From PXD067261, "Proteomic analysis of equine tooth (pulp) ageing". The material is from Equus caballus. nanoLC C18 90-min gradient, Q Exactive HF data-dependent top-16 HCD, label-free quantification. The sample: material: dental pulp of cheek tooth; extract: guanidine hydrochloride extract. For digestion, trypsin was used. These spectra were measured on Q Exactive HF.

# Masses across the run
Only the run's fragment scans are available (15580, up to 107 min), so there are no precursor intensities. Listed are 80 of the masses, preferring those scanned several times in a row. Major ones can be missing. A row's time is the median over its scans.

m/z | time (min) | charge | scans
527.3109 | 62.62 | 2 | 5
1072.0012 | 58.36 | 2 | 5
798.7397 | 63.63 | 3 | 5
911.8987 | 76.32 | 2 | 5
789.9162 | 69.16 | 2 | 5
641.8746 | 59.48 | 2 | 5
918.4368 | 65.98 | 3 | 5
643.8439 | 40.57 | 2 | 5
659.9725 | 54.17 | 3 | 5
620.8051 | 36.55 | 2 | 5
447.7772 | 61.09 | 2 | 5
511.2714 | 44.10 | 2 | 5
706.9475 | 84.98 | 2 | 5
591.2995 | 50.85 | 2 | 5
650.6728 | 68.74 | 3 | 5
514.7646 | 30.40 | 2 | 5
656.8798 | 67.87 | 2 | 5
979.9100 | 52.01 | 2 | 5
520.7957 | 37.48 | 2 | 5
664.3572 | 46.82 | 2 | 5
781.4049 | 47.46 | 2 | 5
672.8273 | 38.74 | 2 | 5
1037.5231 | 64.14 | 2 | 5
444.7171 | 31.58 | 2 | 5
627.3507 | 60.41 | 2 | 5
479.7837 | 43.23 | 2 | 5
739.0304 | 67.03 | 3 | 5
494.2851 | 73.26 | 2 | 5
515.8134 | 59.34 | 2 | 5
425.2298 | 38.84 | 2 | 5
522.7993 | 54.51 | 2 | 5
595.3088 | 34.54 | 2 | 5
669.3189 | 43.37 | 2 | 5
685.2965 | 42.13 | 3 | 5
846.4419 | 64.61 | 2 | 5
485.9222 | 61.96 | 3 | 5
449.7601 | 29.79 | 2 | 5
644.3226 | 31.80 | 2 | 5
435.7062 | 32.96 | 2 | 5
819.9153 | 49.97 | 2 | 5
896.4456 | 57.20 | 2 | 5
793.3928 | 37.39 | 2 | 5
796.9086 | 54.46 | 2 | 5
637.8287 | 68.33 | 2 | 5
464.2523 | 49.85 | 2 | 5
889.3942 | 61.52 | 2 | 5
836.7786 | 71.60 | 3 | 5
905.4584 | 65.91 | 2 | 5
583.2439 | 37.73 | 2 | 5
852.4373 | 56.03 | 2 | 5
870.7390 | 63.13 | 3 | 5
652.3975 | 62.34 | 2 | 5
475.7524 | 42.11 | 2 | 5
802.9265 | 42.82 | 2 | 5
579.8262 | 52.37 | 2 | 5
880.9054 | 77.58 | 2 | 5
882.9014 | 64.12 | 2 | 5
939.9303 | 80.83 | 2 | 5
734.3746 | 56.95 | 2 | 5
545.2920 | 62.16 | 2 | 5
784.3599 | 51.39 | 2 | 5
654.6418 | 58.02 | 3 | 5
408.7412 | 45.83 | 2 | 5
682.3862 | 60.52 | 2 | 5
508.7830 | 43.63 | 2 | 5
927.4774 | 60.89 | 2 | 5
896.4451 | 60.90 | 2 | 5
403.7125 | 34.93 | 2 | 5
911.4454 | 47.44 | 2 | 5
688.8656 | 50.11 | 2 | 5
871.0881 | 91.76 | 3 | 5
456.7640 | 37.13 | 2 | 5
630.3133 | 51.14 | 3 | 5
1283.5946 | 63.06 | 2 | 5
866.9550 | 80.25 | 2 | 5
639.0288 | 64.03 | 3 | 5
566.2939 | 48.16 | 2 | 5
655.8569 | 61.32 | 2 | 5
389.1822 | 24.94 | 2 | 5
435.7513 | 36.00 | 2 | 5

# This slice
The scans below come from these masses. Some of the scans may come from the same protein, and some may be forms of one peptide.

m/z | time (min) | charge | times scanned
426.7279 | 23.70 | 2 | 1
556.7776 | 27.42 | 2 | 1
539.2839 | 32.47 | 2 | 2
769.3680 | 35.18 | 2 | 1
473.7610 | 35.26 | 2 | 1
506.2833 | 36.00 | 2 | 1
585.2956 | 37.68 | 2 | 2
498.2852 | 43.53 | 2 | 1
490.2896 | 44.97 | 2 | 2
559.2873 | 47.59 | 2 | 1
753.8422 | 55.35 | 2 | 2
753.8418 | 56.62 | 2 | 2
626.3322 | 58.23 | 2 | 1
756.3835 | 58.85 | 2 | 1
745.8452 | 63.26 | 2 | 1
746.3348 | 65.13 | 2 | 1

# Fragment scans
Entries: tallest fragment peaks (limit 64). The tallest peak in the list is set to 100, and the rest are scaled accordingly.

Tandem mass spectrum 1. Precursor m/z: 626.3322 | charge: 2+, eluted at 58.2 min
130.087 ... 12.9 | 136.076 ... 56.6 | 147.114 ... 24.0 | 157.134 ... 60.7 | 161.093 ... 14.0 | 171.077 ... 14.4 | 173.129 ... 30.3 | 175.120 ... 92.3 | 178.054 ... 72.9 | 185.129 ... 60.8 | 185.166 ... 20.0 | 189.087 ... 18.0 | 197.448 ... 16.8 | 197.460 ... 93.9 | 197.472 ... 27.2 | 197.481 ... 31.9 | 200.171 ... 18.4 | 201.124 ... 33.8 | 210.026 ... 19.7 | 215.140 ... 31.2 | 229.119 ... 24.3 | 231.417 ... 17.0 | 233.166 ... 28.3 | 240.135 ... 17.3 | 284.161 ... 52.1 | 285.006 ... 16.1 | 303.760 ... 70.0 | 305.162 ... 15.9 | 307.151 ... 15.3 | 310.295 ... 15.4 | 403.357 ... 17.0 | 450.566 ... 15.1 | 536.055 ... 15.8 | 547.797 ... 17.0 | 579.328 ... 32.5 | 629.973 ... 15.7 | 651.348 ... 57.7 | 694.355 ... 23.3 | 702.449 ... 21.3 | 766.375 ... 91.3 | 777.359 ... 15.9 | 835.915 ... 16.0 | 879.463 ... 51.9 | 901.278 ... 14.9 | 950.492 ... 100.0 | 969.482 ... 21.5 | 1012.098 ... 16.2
Peaks accounted for:
- a2, 161.093
- b2-H2O, 171.077
- y1, 175.120
- b2, 189.087
- b3-H2O, 284.161
- y2-NH3, 305.162
- y5, 651.348
- y6, 766.375
- y7, 879.463
- y8, 950.492
Peptide: TSLALDESLFR (0.95)
Source protein: Polyadenylate-binding protein 2 (PABPN1, A0A3Q2H663)

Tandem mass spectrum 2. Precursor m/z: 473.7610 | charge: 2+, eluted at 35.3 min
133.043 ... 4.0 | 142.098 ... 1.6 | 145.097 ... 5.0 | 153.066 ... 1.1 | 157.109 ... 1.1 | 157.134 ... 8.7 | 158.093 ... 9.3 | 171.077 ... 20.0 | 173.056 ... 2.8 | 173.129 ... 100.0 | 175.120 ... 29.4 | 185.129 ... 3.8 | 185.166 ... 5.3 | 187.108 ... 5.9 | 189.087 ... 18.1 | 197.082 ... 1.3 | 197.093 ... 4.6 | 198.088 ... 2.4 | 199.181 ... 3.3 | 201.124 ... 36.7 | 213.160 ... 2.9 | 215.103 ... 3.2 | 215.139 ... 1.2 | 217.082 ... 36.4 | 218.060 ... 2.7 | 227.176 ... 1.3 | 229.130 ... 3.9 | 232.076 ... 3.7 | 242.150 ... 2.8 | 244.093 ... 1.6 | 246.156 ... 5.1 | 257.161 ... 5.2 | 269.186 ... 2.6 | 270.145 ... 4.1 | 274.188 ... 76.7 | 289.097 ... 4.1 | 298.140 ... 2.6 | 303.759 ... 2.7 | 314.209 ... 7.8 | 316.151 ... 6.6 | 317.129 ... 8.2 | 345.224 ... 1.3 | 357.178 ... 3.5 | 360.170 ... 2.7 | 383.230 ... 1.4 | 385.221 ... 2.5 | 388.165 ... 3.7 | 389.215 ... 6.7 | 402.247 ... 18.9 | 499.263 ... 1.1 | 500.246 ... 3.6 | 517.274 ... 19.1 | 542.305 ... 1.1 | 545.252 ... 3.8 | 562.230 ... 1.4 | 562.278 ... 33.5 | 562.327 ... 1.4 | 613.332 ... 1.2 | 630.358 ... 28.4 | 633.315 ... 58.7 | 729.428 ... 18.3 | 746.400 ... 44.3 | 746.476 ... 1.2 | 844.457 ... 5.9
Peaks accounted for:
- imm. C(cam), 133.043
- y1-H2O, 157.109
- internal-LA-CO, 157.134
- y1-NH3, 158.093
- a2, 173.129
- y1, 175.120
- internal-LA, 185.129
- internal-LL-CO, 199.181
- b2, 201.124
- internal-C[Carbamidomethyl]G, 218.060
- internal-LL, 227.176
- y2-NH3, 229.130
- internal-AC[Carbamidomethyl], 232.076
- y2, 246.156
- internal-AC[Carbamidomethyl]G, 289.097
- b3, 314.209
- internal-C[Carbamidomethyl]GV, 317.129
- y3, 345.224
- y4-NH3, 385.221
- internal-AC[Carbamidomethyl]GV, 388.165
- y4, 402.247
- y5-NH3, 545.252
- y5, 562.278
- y6, 633.315
- y7, 746.400
Peptide: SLLAC[Carbamidomethyl]GVAR (0.99)
Source protein: Peptidoglycan recognition protein 1 (LOC100071039, A0A5F5Q2T7)

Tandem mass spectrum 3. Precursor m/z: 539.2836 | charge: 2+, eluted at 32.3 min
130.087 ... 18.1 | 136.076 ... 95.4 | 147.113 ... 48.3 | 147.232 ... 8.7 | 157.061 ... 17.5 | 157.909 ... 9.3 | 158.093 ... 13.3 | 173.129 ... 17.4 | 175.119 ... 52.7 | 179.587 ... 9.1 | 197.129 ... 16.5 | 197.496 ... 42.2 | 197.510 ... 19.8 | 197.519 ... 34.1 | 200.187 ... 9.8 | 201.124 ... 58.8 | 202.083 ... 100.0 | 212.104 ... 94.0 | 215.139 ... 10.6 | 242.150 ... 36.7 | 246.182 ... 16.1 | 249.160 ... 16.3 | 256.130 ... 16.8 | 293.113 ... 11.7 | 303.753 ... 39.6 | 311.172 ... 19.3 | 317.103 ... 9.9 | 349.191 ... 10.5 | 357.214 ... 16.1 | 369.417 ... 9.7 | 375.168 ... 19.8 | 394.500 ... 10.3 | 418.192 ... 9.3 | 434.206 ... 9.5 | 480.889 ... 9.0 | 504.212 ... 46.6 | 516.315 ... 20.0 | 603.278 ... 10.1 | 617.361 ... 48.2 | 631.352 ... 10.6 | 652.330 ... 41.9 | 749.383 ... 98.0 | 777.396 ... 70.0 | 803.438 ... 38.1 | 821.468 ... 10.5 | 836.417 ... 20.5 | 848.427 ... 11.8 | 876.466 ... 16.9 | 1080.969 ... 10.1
Peaks accounted for:
- y1-NH3, 130.087
- imm. Y, 136.076
- y1, 147.113
- b3, 242.150
- y2, 246.182
- b4-H2O, 311.172
- y3-H2O, 357.214
- internal-PNY, 375.168
- internal-PNYE, 504.212
- internal-PNYEV, 603.278
- y5, 652.330
- y6, 749.383
- y7, 836.417
Peptide: GALSPNYEVK (0.99)
Source protein: Peptidoglycan recognition protein 1 (LOC100071039, A0A5F5Q2T7)

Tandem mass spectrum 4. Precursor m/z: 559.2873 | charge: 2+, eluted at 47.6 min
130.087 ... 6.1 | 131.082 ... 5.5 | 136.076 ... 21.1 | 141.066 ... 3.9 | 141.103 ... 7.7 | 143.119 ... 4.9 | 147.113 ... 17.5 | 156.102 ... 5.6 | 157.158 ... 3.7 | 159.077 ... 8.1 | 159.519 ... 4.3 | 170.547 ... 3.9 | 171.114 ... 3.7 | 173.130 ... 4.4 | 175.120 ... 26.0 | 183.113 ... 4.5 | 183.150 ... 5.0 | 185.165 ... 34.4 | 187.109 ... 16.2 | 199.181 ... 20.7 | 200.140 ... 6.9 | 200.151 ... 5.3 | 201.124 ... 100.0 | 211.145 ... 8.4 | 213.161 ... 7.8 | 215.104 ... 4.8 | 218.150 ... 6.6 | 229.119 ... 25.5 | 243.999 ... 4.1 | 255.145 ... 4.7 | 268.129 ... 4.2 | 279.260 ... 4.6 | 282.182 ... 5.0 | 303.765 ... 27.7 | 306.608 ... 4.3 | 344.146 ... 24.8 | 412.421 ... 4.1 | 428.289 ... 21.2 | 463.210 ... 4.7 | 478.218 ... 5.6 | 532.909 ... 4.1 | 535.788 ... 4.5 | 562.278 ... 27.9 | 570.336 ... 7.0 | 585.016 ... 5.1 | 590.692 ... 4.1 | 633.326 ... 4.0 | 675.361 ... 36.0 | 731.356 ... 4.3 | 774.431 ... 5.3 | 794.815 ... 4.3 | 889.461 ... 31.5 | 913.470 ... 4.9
Peaks accounted for:
- y1, 175.120
- internal-VL-CO, 185.165
- internal-DV-CO, 187.109
- a2, 201.124
- internal-VL, 213.161
- internal-DV, 215.104
- b2, 229.119
- b3, 344.146
- y3, 463.210
- y4, 562.278
- y5, 675.361
- y6, 774.431
- y7, 889.461
Peptide: DIDVLVC[Carbamidomethyl]QR (0.99)
Source protein: Thymocyte selection associated family member 2 (THEMIS2, F6VWQ7)

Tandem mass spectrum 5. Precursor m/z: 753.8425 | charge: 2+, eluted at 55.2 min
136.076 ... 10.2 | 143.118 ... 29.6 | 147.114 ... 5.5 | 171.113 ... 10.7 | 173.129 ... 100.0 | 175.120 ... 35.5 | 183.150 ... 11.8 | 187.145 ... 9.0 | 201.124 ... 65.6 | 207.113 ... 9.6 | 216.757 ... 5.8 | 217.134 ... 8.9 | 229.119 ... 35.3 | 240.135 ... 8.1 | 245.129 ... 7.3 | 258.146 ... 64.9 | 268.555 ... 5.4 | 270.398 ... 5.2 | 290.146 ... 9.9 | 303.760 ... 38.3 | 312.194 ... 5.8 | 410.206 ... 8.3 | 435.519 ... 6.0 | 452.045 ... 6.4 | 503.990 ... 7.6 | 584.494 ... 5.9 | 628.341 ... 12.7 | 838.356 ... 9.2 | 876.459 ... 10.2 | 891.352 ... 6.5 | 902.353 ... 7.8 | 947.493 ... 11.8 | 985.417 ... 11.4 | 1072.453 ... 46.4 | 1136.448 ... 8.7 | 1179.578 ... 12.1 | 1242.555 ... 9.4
Peaks accounted for:
- imm. Y, 136.076
- internal-IG-CO, 143.118
- internal-IG, 171.113
- a2, 173.129
- y1, 175.120
- b2, 201.124
- b3-H2O, 240.135
- b3, 258.146
- y2, 290.146
- y7-CH4SO, 838.356
- y7, 902.353
- y8-CH4SO, 985.417
- y9-CH4SO, 1072.453
- y9, 1136.448
- y11-CH4SO, 1242.555
Peptide: SIGISFM[Oxidation]GNYMDR (0.85) / SIGISFMGNYM[Oxidation]DR (0.15)
Source protein: Peptidoglycan recognition protein 1 (LOC100071039, A0A5F5Q2T7)

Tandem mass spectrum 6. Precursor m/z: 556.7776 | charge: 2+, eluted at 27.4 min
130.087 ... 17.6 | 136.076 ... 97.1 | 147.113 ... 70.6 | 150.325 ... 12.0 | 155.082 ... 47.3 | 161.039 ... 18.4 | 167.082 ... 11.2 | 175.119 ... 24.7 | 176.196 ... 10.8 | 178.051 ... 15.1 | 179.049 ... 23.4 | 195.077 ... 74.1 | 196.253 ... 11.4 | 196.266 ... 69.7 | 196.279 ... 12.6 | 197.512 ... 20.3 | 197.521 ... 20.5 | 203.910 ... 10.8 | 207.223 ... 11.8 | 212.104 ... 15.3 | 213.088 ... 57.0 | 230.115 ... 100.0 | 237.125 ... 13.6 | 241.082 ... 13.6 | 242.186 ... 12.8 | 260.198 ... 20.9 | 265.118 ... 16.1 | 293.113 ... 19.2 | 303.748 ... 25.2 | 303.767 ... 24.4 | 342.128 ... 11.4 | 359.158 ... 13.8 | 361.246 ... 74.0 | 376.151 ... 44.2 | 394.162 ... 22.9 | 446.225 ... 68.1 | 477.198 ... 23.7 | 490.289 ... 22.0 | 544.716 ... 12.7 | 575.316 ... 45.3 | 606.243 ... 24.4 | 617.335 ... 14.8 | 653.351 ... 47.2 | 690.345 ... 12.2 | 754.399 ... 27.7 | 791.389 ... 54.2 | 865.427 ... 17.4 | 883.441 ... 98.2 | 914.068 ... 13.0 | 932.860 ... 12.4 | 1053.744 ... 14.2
Peaks accounted for:
- y1-NH3, 130.087
- imm. Y, 136.076
- y1, 147.113
- b2-H2O, 212.104
- b2-NH3, 213.088
- b2, 230.115
- internal-TY-CO, 237.125
- y2-H2O, 242.186
- y2, 260.198
- internal-TY, 265.118
- internal-YE, 293.113
- b3-NH3, 342.128
- b3, 359.158
- y3, 361.246
- internal-ETY-H2O, 376.151
- internal-ETY, 394.162
- y4, 490.289
- b5-NH3, 606.243
- y5, 653.351
- y6, 754.399
- y7-H2O, 865.427
- y7, 883.441
Peptide: TQETYETLK (0.99)
Source protein: High affinity immunoglobulin epsilon receptor subunit gamma (A0A9L0S078)

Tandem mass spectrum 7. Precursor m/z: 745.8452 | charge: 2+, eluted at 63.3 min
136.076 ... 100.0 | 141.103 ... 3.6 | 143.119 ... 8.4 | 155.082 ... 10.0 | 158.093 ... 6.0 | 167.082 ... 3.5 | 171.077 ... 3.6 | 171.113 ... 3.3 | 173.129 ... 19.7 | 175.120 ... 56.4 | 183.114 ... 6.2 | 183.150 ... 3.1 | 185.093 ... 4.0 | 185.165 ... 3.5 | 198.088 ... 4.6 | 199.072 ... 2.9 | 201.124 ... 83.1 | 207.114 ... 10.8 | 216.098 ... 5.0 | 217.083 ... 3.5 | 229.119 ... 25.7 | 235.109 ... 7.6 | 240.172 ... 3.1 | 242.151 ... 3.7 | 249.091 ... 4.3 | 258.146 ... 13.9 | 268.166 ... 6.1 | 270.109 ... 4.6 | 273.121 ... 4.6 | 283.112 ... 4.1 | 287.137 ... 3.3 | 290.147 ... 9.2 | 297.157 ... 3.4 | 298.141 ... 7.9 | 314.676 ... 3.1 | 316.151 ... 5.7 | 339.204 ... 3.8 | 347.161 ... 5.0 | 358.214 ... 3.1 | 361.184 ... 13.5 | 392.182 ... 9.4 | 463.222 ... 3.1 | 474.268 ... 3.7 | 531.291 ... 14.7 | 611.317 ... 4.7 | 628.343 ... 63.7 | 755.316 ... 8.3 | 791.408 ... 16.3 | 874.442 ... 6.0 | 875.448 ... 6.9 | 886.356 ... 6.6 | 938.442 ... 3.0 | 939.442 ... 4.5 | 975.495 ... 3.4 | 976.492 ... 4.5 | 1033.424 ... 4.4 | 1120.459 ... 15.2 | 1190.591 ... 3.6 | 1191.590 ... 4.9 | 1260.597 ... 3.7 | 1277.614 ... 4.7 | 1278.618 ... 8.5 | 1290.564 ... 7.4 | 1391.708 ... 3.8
Compared with scan 5, the neutral mass is about 15.99 Da lighter. Recurring here: scan 5's b2, b3, y1 and y2. Moved by the same mass: that scan's y7 to 886.356, y9 to 1120.459.
Peaks accounted for:
- imm. Y, 136.076
- internal-IG-CO, 143.119
- y1-NH3, 158.093
- internal-IG, 171.113
- a2, 173.129
- y1, 175.120
- b2-H2O, 183.114
- b2, 201.124
- internal-SF-CO, 207.114
- internal-SF, 235.109
- b3, 258.146
- y2-NH3, 273.121
- y2, 290.147
- y6, 755.316
- y7, 886.356
- y8, 1033.424
- y9, 1120.459
- y11, 1290.564
Peptide: SIGISFMGNYMDR (0.99)
Source protein: Peptidoglycan recognition protein 1 (LOC100071039, A0A5F5Q2T7)
Further peaks fit a co-eluting peptide: DLYANTVLSGGTTM[Oxidation]YPGIADR, 3+, precursor 744.36. Ions: b2 229.119, y3 361.184, b3 392.182, b4 463.222, y4 474.268, y5 531.291, y6 628.343, y7 791.408, y8 938.442

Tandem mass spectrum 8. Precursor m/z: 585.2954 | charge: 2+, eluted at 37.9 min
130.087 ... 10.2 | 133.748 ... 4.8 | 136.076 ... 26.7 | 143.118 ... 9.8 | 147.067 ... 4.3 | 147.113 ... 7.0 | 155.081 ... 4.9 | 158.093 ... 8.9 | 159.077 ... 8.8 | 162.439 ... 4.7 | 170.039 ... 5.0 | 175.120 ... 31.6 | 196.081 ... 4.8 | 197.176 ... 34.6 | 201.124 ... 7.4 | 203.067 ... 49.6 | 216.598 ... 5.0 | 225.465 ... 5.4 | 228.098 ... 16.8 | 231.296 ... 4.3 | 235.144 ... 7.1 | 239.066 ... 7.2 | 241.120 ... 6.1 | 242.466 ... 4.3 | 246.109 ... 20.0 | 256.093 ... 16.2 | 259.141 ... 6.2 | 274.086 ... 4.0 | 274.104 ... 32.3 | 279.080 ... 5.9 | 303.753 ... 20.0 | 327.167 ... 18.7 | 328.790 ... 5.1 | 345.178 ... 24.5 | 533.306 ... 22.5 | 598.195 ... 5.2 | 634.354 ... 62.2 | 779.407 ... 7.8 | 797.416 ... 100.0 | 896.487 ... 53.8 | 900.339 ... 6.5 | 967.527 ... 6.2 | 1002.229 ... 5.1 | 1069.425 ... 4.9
Peaks accounted for:
- imm. Y, 136.076
- y1-NH3, 158.093
- internal-TG, 159.077
- y1, 175.120
- internal-LS, 201.124
- b2, 203.067
- a3, 246.109
- b3-H2O, 256.093
- y2-NH3, 259.141
- b3, 274.104
- y5, 533.306
- y6, 634.354
- y7-H2O, 779.407
- y7, 797.416
- y8, 896.487
- y9, 967.527
Peptide: SDAVYTGLSTR (0.99)
Source protein: High affinity immunoglobulin epsilon receptor subunit gamma (A0A9L0S078)

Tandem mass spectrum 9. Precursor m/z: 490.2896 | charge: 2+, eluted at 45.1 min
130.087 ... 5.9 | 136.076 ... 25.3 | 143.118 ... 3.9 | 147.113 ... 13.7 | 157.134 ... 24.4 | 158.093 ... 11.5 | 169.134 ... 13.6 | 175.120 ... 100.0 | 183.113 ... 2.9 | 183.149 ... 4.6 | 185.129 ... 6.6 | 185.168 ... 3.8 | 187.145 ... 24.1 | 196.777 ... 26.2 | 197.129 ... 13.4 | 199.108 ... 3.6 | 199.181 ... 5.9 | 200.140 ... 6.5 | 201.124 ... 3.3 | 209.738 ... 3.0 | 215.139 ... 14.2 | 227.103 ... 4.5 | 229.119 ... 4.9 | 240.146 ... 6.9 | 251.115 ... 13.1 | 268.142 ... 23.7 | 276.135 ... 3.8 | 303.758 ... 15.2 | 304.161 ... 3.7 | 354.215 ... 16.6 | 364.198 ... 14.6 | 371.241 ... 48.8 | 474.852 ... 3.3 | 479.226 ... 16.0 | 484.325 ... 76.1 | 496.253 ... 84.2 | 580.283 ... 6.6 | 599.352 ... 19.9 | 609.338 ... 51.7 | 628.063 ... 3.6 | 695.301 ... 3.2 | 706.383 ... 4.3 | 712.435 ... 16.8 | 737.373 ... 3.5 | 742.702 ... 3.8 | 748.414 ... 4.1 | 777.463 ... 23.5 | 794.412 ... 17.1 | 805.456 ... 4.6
Peaks accounted for:
- y1-NH3, 158.093
- internal-PV-CO, 169.134
- y1, 175.120
- internal-PV, 197.129
- internal-LD-CO, 201.124
- internal-LD, 229.119
- a2, 240.146
- b2-NH3, 251.115
- b2, 268.142
- y3-NH3, 354.215
- b3-NH3, 364.198
- y3, 371.241
- b4-NH3, 479.226
- y4, 484.325
- b4, 496.253
- y5, 599.352
- b5, 609.338
- b6, 706.383
- y6, 712.435
- a7, 777.463
- b7, 805.456
Peptide: [Gln->pyro-Glu]-QRLDLPVR (0.99)
Source protein: Peptidoglycan recognition protein 1 (LOC100071039, A0A5F5Q2T7)

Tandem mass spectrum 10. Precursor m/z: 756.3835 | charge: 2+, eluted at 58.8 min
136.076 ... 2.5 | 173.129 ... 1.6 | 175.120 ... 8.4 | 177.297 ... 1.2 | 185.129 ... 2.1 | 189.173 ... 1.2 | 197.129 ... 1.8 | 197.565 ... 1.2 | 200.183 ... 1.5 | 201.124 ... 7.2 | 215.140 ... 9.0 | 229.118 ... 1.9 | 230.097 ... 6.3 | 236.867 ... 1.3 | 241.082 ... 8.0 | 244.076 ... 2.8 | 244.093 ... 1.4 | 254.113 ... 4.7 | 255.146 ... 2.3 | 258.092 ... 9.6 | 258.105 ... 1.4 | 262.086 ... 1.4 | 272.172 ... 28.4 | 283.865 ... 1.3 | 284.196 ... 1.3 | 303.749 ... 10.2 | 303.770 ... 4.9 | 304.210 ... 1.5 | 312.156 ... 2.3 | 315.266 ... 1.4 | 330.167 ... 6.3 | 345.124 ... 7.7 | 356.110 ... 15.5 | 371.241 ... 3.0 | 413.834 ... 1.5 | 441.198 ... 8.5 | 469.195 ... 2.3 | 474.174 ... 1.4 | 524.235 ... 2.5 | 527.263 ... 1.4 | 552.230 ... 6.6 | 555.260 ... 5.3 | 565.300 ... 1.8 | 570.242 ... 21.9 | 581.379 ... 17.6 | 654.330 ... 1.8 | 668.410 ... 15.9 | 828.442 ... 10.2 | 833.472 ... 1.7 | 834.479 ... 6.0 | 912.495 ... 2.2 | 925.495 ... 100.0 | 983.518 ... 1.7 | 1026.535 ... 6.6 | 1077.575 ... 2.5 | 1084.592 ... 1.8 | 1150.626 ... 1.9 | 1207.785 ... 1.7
Peaks accounted for:
- y1, 175.120
- internal-VP, 197.129
- internal-DL-CO, 201.124
- internal-LT, 215.140
- internal-DL, 229.118
- internal-PC[Carbamidomethyl]-CO, 230.097
- b2-NH3, 241.082
- y2-NH3, 255.146
- internal-PC[Carbamidomethyl], 258.092
- y2, 272.172
- internal-DLT-H2O, 312.156
- internal-DLT, 330.167
- internal-PC[Carbamidomethyl]S, 345.124
- b3-NH3, 356.110
- y3, 371.241
- b4-NH3, 469.195
- internal-PC[Carbamidomethyl]SPI, 555.260
- b5-NH3, 570.242
- y5, 581.379
- internal-PC[Carbamidomethyl]SPIV, 654.330
- y6, 668.410
- y7, 828.442
- y8, 925.495
- y9, 1026.535
Peptide: QEDLTPC[Carbamidomethyl]SPIVPR (0.99)
Source protein: Peptidoglycan recognition protein 1 (LOC100071039, A0A5F5Q2T7)

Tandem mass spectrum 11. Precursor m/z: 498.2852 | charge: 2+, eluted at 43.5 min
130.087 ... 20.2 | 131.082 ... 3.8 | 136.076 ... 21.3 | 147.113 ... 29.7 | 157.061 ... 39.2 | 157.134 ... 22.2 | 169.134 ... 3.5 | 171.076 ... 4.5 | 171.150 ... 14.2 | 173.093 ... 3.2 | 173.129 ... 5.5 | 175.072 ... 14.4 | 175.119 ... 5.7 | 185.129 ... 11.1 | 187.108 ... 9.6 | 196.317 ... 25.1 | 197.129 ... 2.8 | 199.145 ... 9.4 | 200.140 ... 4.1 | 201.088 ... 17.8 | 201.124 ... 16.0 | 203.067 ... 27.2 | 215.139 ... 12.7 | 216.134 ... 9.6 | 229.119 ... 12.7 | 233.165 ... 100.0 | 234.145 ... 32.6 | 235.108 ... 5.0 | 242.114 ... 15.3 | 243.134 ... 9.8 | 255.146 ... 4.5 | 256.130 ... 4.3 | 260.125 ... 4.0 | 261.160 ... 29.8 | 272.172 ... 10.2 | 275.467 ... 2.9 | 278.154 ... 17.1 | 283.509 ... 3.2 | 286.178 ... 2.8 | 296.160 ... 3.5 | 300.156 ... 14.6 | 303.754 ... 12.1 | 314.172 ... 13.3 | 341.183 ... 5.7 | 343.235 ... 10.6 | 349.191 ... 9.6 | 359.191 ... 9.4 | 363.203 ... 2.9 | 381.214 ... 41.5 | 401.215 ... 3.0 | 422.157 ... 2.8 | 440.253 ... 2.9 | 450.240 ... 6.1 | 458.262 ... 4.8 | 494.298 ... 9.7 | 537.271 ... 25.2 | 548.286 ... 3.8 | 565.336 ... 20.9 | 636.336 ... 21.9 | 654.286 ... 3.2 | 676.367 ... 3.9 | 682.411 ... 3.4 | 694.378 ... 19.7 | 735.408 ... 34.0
Peaks accounted for:
- y1-NH3, 130.087
- y1, 147.113
- a2, 233.165
- internal-STA-H2O, 242.114
- internal-STA, 260.125
- b2, 261.160
- y2, 278.154
- internal-VVS, 286.178
- y3, 349.191
- internal-VSTA, 359.191
- y4, 450.240
- y5, 537.271
- y6, 636.336
- y7, 735.408
Peptide: FIVVSTAMK (0.99)
Source protein: Uncharacterized protein (LOC100630020, A0A3Q2H313)

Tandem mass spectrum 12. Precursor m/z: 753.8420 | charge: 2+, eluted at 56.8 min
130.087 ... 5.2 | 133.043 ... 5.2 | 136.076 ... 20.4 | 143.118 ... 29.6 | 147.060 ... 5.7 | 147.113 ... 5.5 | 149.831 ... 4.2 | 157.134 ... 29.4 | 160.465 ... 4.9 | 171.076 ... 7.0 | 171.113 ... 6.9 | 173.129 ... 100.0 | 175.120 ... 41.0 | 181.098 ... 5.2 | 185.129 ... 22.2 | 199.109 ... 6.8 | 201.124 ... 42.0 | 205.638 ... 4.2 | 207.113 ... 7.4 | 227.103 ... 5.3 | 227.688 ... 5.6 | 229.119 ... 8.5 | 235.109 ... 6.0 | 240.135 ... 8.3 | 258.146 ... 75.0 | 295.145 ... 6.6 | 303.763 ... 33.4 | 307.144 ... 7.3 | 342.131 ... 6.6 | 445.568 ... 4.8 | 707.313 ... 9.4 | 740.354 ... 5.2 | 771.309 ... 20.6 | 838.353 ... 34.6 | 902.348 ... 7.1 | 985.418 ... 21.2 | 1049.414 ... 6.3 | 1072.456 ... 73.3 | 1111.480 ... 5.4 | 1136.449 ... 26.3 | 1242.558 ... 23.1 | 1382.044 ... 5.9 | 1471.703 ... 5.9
Same precursor as scan 5, but 2 min later. A modification may sit on another residue here, which would move the fragments between the two sites. Shared peaks include that scan's b2, b3, y1, y7 and y9.
Peaks accounted for:
- imm. Y, 136.076
- internal-IG-CO, 143.118
- internal-IG, 171.113
- a2, 173.129
- y1, 175.120
- b2, 201.124
- internal-SF-CO, 207.113
- internal-SF, 235.109
- b3-H2O, 240.135
- b3, 258.146
- y6-CH4SO, 707.313
- y6, 771.309
- y7-CH4SO, 838.353
- y7, 902.348
- y8-CH4SO, 985.418
- y8, 1049.414
- y9-CH4SO, 1072.456
- y9, 1136.449
- y11-CH4SO, 1242.558
Peptide: SIGISFMGNYM[Oxidation]DR (0.98)
Source protein: Peptidoglycan recognition protein 1 (LOC100071039, A0A5F5Q2T7)

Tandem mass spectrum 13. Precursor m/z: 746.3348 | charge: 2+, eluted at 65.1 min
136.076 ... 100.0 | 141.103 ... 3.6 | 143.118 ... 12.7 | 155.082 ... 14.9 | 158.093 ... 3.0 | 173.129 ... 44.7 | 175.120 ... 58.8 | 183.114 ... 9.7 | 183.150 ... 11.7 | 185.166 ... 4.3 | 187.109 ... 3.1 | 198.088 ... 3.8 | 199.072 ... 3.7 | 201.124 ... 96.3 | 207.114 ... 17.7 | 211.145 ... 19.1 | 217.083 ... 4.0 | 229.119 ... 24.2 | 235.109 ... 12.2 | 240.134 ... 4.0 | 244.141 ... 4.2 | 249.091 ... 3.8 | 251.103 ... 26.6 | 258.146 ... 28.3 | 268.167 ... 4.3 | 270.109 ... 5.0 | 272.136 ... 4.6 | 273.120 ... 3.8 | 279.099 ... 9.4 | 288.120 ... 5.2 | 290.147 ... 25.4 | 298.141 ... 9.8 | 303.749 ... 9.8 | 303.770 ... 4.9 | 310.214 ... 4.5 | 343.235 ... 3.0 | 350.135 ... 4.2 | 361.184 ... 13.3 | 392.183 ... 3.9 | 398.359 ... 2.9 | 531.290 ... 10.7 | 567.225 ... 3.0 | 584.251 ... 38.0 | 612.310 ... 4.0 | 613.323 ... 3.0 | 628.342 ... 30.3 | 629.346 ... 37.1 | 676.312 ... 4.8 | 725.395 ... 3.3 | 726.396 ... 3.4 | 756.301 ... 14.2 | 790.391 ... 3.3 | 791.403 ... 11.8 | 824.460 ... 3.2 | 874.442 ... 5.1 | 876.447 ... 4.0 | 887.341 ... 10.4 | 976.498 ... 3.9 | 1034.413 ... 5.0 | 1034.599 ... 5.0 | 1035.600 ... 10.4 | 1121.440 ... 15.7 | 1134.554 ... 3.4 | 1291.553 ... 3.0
Against scan 7, this peptide measures about 0.98 Da heavier. The peaks in common include that scan's b2, b3, y1 and y2. Shifted by that mass: that scan's y6 to 756.301, y7 to 887.341, y8 to 1034.413, y9 to 1121.440, y11 to 1291.553.
Peaks accounted for:
- imm. Y, 136.076
- y1-NH3, 158.093
- a2, 173.129
- y1, 175.120
- b2-H2O, 183.114
- b2, 201.124
- internal-SF-CO, 207.114
- internal-SF, 235.109
- b3-H2O, 240.134
- internal-N[Deamidated]Y-CO, 251.103
- b3, 258.146
- y2-H2O, 272.136
- y2-NH3, 273.120
- internal-N[Deamidated]Y, 279.099
- y2, 290.147
- y4-NH3, 567.225
- y4, 584.251
- y6, 756.301
- y7, 887.341
- y8, 1034.413
- y9, 1121.440
- y11, 1291.553
Peptide: SIGISFMGN[Deamidated]YMDR (0.99)
Source protein: Peptidoglycan recognition protein 1 (LOC100071039, A0A5F5Q2T7)

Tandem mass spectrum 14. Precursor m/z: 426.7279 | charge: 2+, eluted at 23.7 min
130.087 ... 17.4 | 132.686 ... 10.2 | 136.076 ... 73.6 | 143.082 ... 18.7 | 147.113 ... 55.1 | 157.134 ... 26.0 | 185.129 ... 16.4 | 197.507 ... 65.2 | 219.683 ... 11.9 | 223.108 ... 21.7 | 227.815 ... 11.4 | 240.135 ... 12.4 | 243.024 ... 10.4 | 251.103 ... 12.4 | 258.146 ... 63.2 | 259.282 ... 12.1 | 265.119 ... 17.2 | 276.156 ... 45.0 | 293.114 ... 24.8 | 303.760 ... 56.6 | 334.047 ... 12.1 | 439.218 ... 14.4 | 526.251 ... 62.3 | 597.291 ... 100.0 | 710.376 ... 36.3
Peaks accounted for:
- y1-NH3, 130.087
- imm. Y, 136.076
- b2, 143.082
- y1, 147.113
- internal-AI-CO, 157.134
- internal-AI, 185.129
- internal-SY-CO, 223.108
- internal-SY, 251.103
- y2-H2O, 258.146
- internal-YE-CO, 265.119
- y2, 276.156
- internal-YE, 293.114
- y3, 439.218
- y4, 526.251
- y5, 597.291
- y6, 710.376
Peptide: AAIASYEK (0.99)
Source protein: High affinity immunoglobulin epsilon receptor subunit gamma (A0A9L0S078)

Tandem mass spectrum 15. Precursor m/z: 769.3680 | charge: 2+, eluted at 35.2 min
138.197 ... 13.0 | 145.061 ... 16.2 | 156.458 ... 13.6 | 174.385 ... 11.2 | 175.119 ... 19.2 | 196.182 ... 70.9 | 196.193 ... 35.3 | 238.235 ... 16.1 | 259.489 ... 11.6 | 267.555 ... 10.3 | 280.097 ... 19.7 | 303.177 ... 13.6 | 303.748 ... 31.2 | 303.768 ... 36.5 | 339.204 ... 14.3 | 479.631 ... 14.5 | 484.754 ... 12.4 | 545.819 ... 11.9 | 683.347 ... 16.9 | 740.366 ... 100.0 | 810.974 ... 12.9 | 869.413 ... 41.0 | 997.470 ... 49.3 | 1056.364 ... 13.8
Peaks accounted for:
- b2, 145.061
- y1, 175.119
- y3, 303.177
- internal-PLQ, 339.204
- y7, 683.347
- y8, 740.366
- y9, 869.413
- y10, 997.470
Peptide: SGADPLQEGPGPEGAR (0.90)
Source protein: Coronin (CORO7, F7ALQ9)

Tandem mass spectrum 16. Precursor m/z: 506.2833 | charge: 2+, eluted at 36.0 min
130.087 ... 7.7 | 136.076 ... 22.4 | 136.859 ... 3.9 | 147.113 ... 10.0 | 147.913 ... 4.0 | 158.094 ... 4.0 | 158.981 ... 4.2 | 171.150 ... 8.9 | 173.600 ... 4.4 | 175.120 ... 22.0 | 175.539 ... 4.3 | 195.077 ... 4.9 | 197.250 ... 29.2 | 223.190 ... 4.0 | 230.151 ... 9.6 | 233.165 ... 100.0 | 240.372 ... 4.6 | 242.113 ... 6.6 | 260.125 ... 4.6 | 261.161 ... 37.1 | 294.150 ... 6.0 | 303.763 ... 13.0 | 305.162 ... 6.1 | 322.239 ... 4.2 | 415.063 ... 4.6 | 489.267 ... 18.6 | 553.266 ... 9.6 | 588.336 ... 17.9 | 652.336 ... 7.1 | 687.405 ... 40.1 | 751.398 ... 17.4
Relative to scan 11, the neutral mass is about 16.00 Da heavier. Shared peaks include scan 11's b2 and y1. Shifted by that mass: scan 11's y2 to 294.150, y5 to 553.266, y6 to 652.336, y7 to 751.398.
Peaks accounted for:
- y1-NH3, 130.087
- y1, 147.113
- y2-CH4SO, 230.151
- a2, 233.165
- internal-STA-H2O, 242.113
- internal-STA, 260.125
- b2, 261.161
- y2, 294.150
- y5-CH4SO, 489.267
- y5, 553.266
- y6-CH4SO, 588.336
- y6, 652.336
- y7-CH4SO, 687.405
- y7, 751.398
Peptide: FIVVSTAM[Oxidation]K (0.99)
Source protein: Uncharacterized protein (LOC100630020, A0A3Q2H313)

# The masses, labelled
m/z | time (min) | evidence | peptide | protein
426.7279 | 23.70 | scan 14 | AAIASYEK | High affinity immunoglobulin epsilon receptor subunit gamma (A0A9L0S078)
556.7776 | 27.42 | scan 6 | TQETYETLK | High affinity immunoglobulin epsilon receptor subunit gamma (A0A9L0S078)
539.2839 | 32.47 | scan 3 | GALSPNYEVK | Peptidoglycan recognition protein 1 (A0A5F5Q2T7)
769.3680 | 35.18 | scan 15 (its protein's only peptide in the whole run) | SGADPLQEGPGPEGAR | CORO7 (rests on one peptide)
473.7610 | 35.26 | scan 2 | SLLAC[Carbamidomethyl]GVAR | Peptidoglycan recognition protein 1 (A0A5F5Q2T7)
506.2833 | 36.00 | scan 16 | FIVVSTAM[Oxidation]K | Uncharacterized protein (A0A3Q2H313)
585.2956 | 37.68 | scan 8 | SDAVYTGLSTR | High affinity immunoglobulin epsilon receptor subunit gamma (A0A9L0S078)
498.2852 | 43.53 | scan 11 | FIVVSTAMK | Uncharacterized protein (A0A3Q2H313)
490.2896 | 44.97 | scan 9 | [Gln->pyro-Glu]-QRLDLPVR | Peptidoglycan recognition protein 1 (A0A5F5Q2T7)
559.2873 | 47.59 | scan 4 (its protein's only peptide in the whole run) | DIDVLVC[Carbamidomethyl]QR | THEMIS2 (rests on one peptide)
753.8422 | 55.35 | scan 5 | SIGISFM[Oxidation]GNYMDR (site uncertain) | Peptidoglycan recognition protein 1 (A0A5F5Q2T7)
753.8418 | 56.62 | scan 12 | SIGISFMGNYM[Oxidation]DR | Peptidoglycan recognition protein 1 (A0A5F5Q2T7)
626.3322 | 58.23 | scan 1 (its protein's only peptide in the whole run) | TSLALDESLFR | PABPN1 (rests on one peptide)
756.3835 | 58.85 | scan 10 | QEDLTPC[Carbamidomethyl]SPIVPR | Peptidoglycan recognition protein 1 (A0A5F5Q2T7)
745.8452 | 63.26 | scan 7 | SIGISFMGNYMDR | Peptidoglycan recognition protein 1 (A0A5F5Q2T7)
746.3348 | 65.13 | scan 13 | SIGISFMGN[Deamidated]YMDR | Peptidoglycan recognition protein 1 (A0A5F5Q2T7)

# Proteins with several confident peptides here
- Scans 2, 3, 5, 7, 9, 10, 12 and 13: 5 peptides of Peptidoglycan recognition protein 1 (LOC100071039, A0A5F5Q2T7). These scans cover residues 22-34, 46-53, 124-136 and 148-166 of its 317 residues.
- Scans 6, 8 and 14: 3 peptides of High affinity immunoglobulin epsilon receptor subunit gamma (A0A9L0S078). These scans cover residues 140-167 of its 173 residues.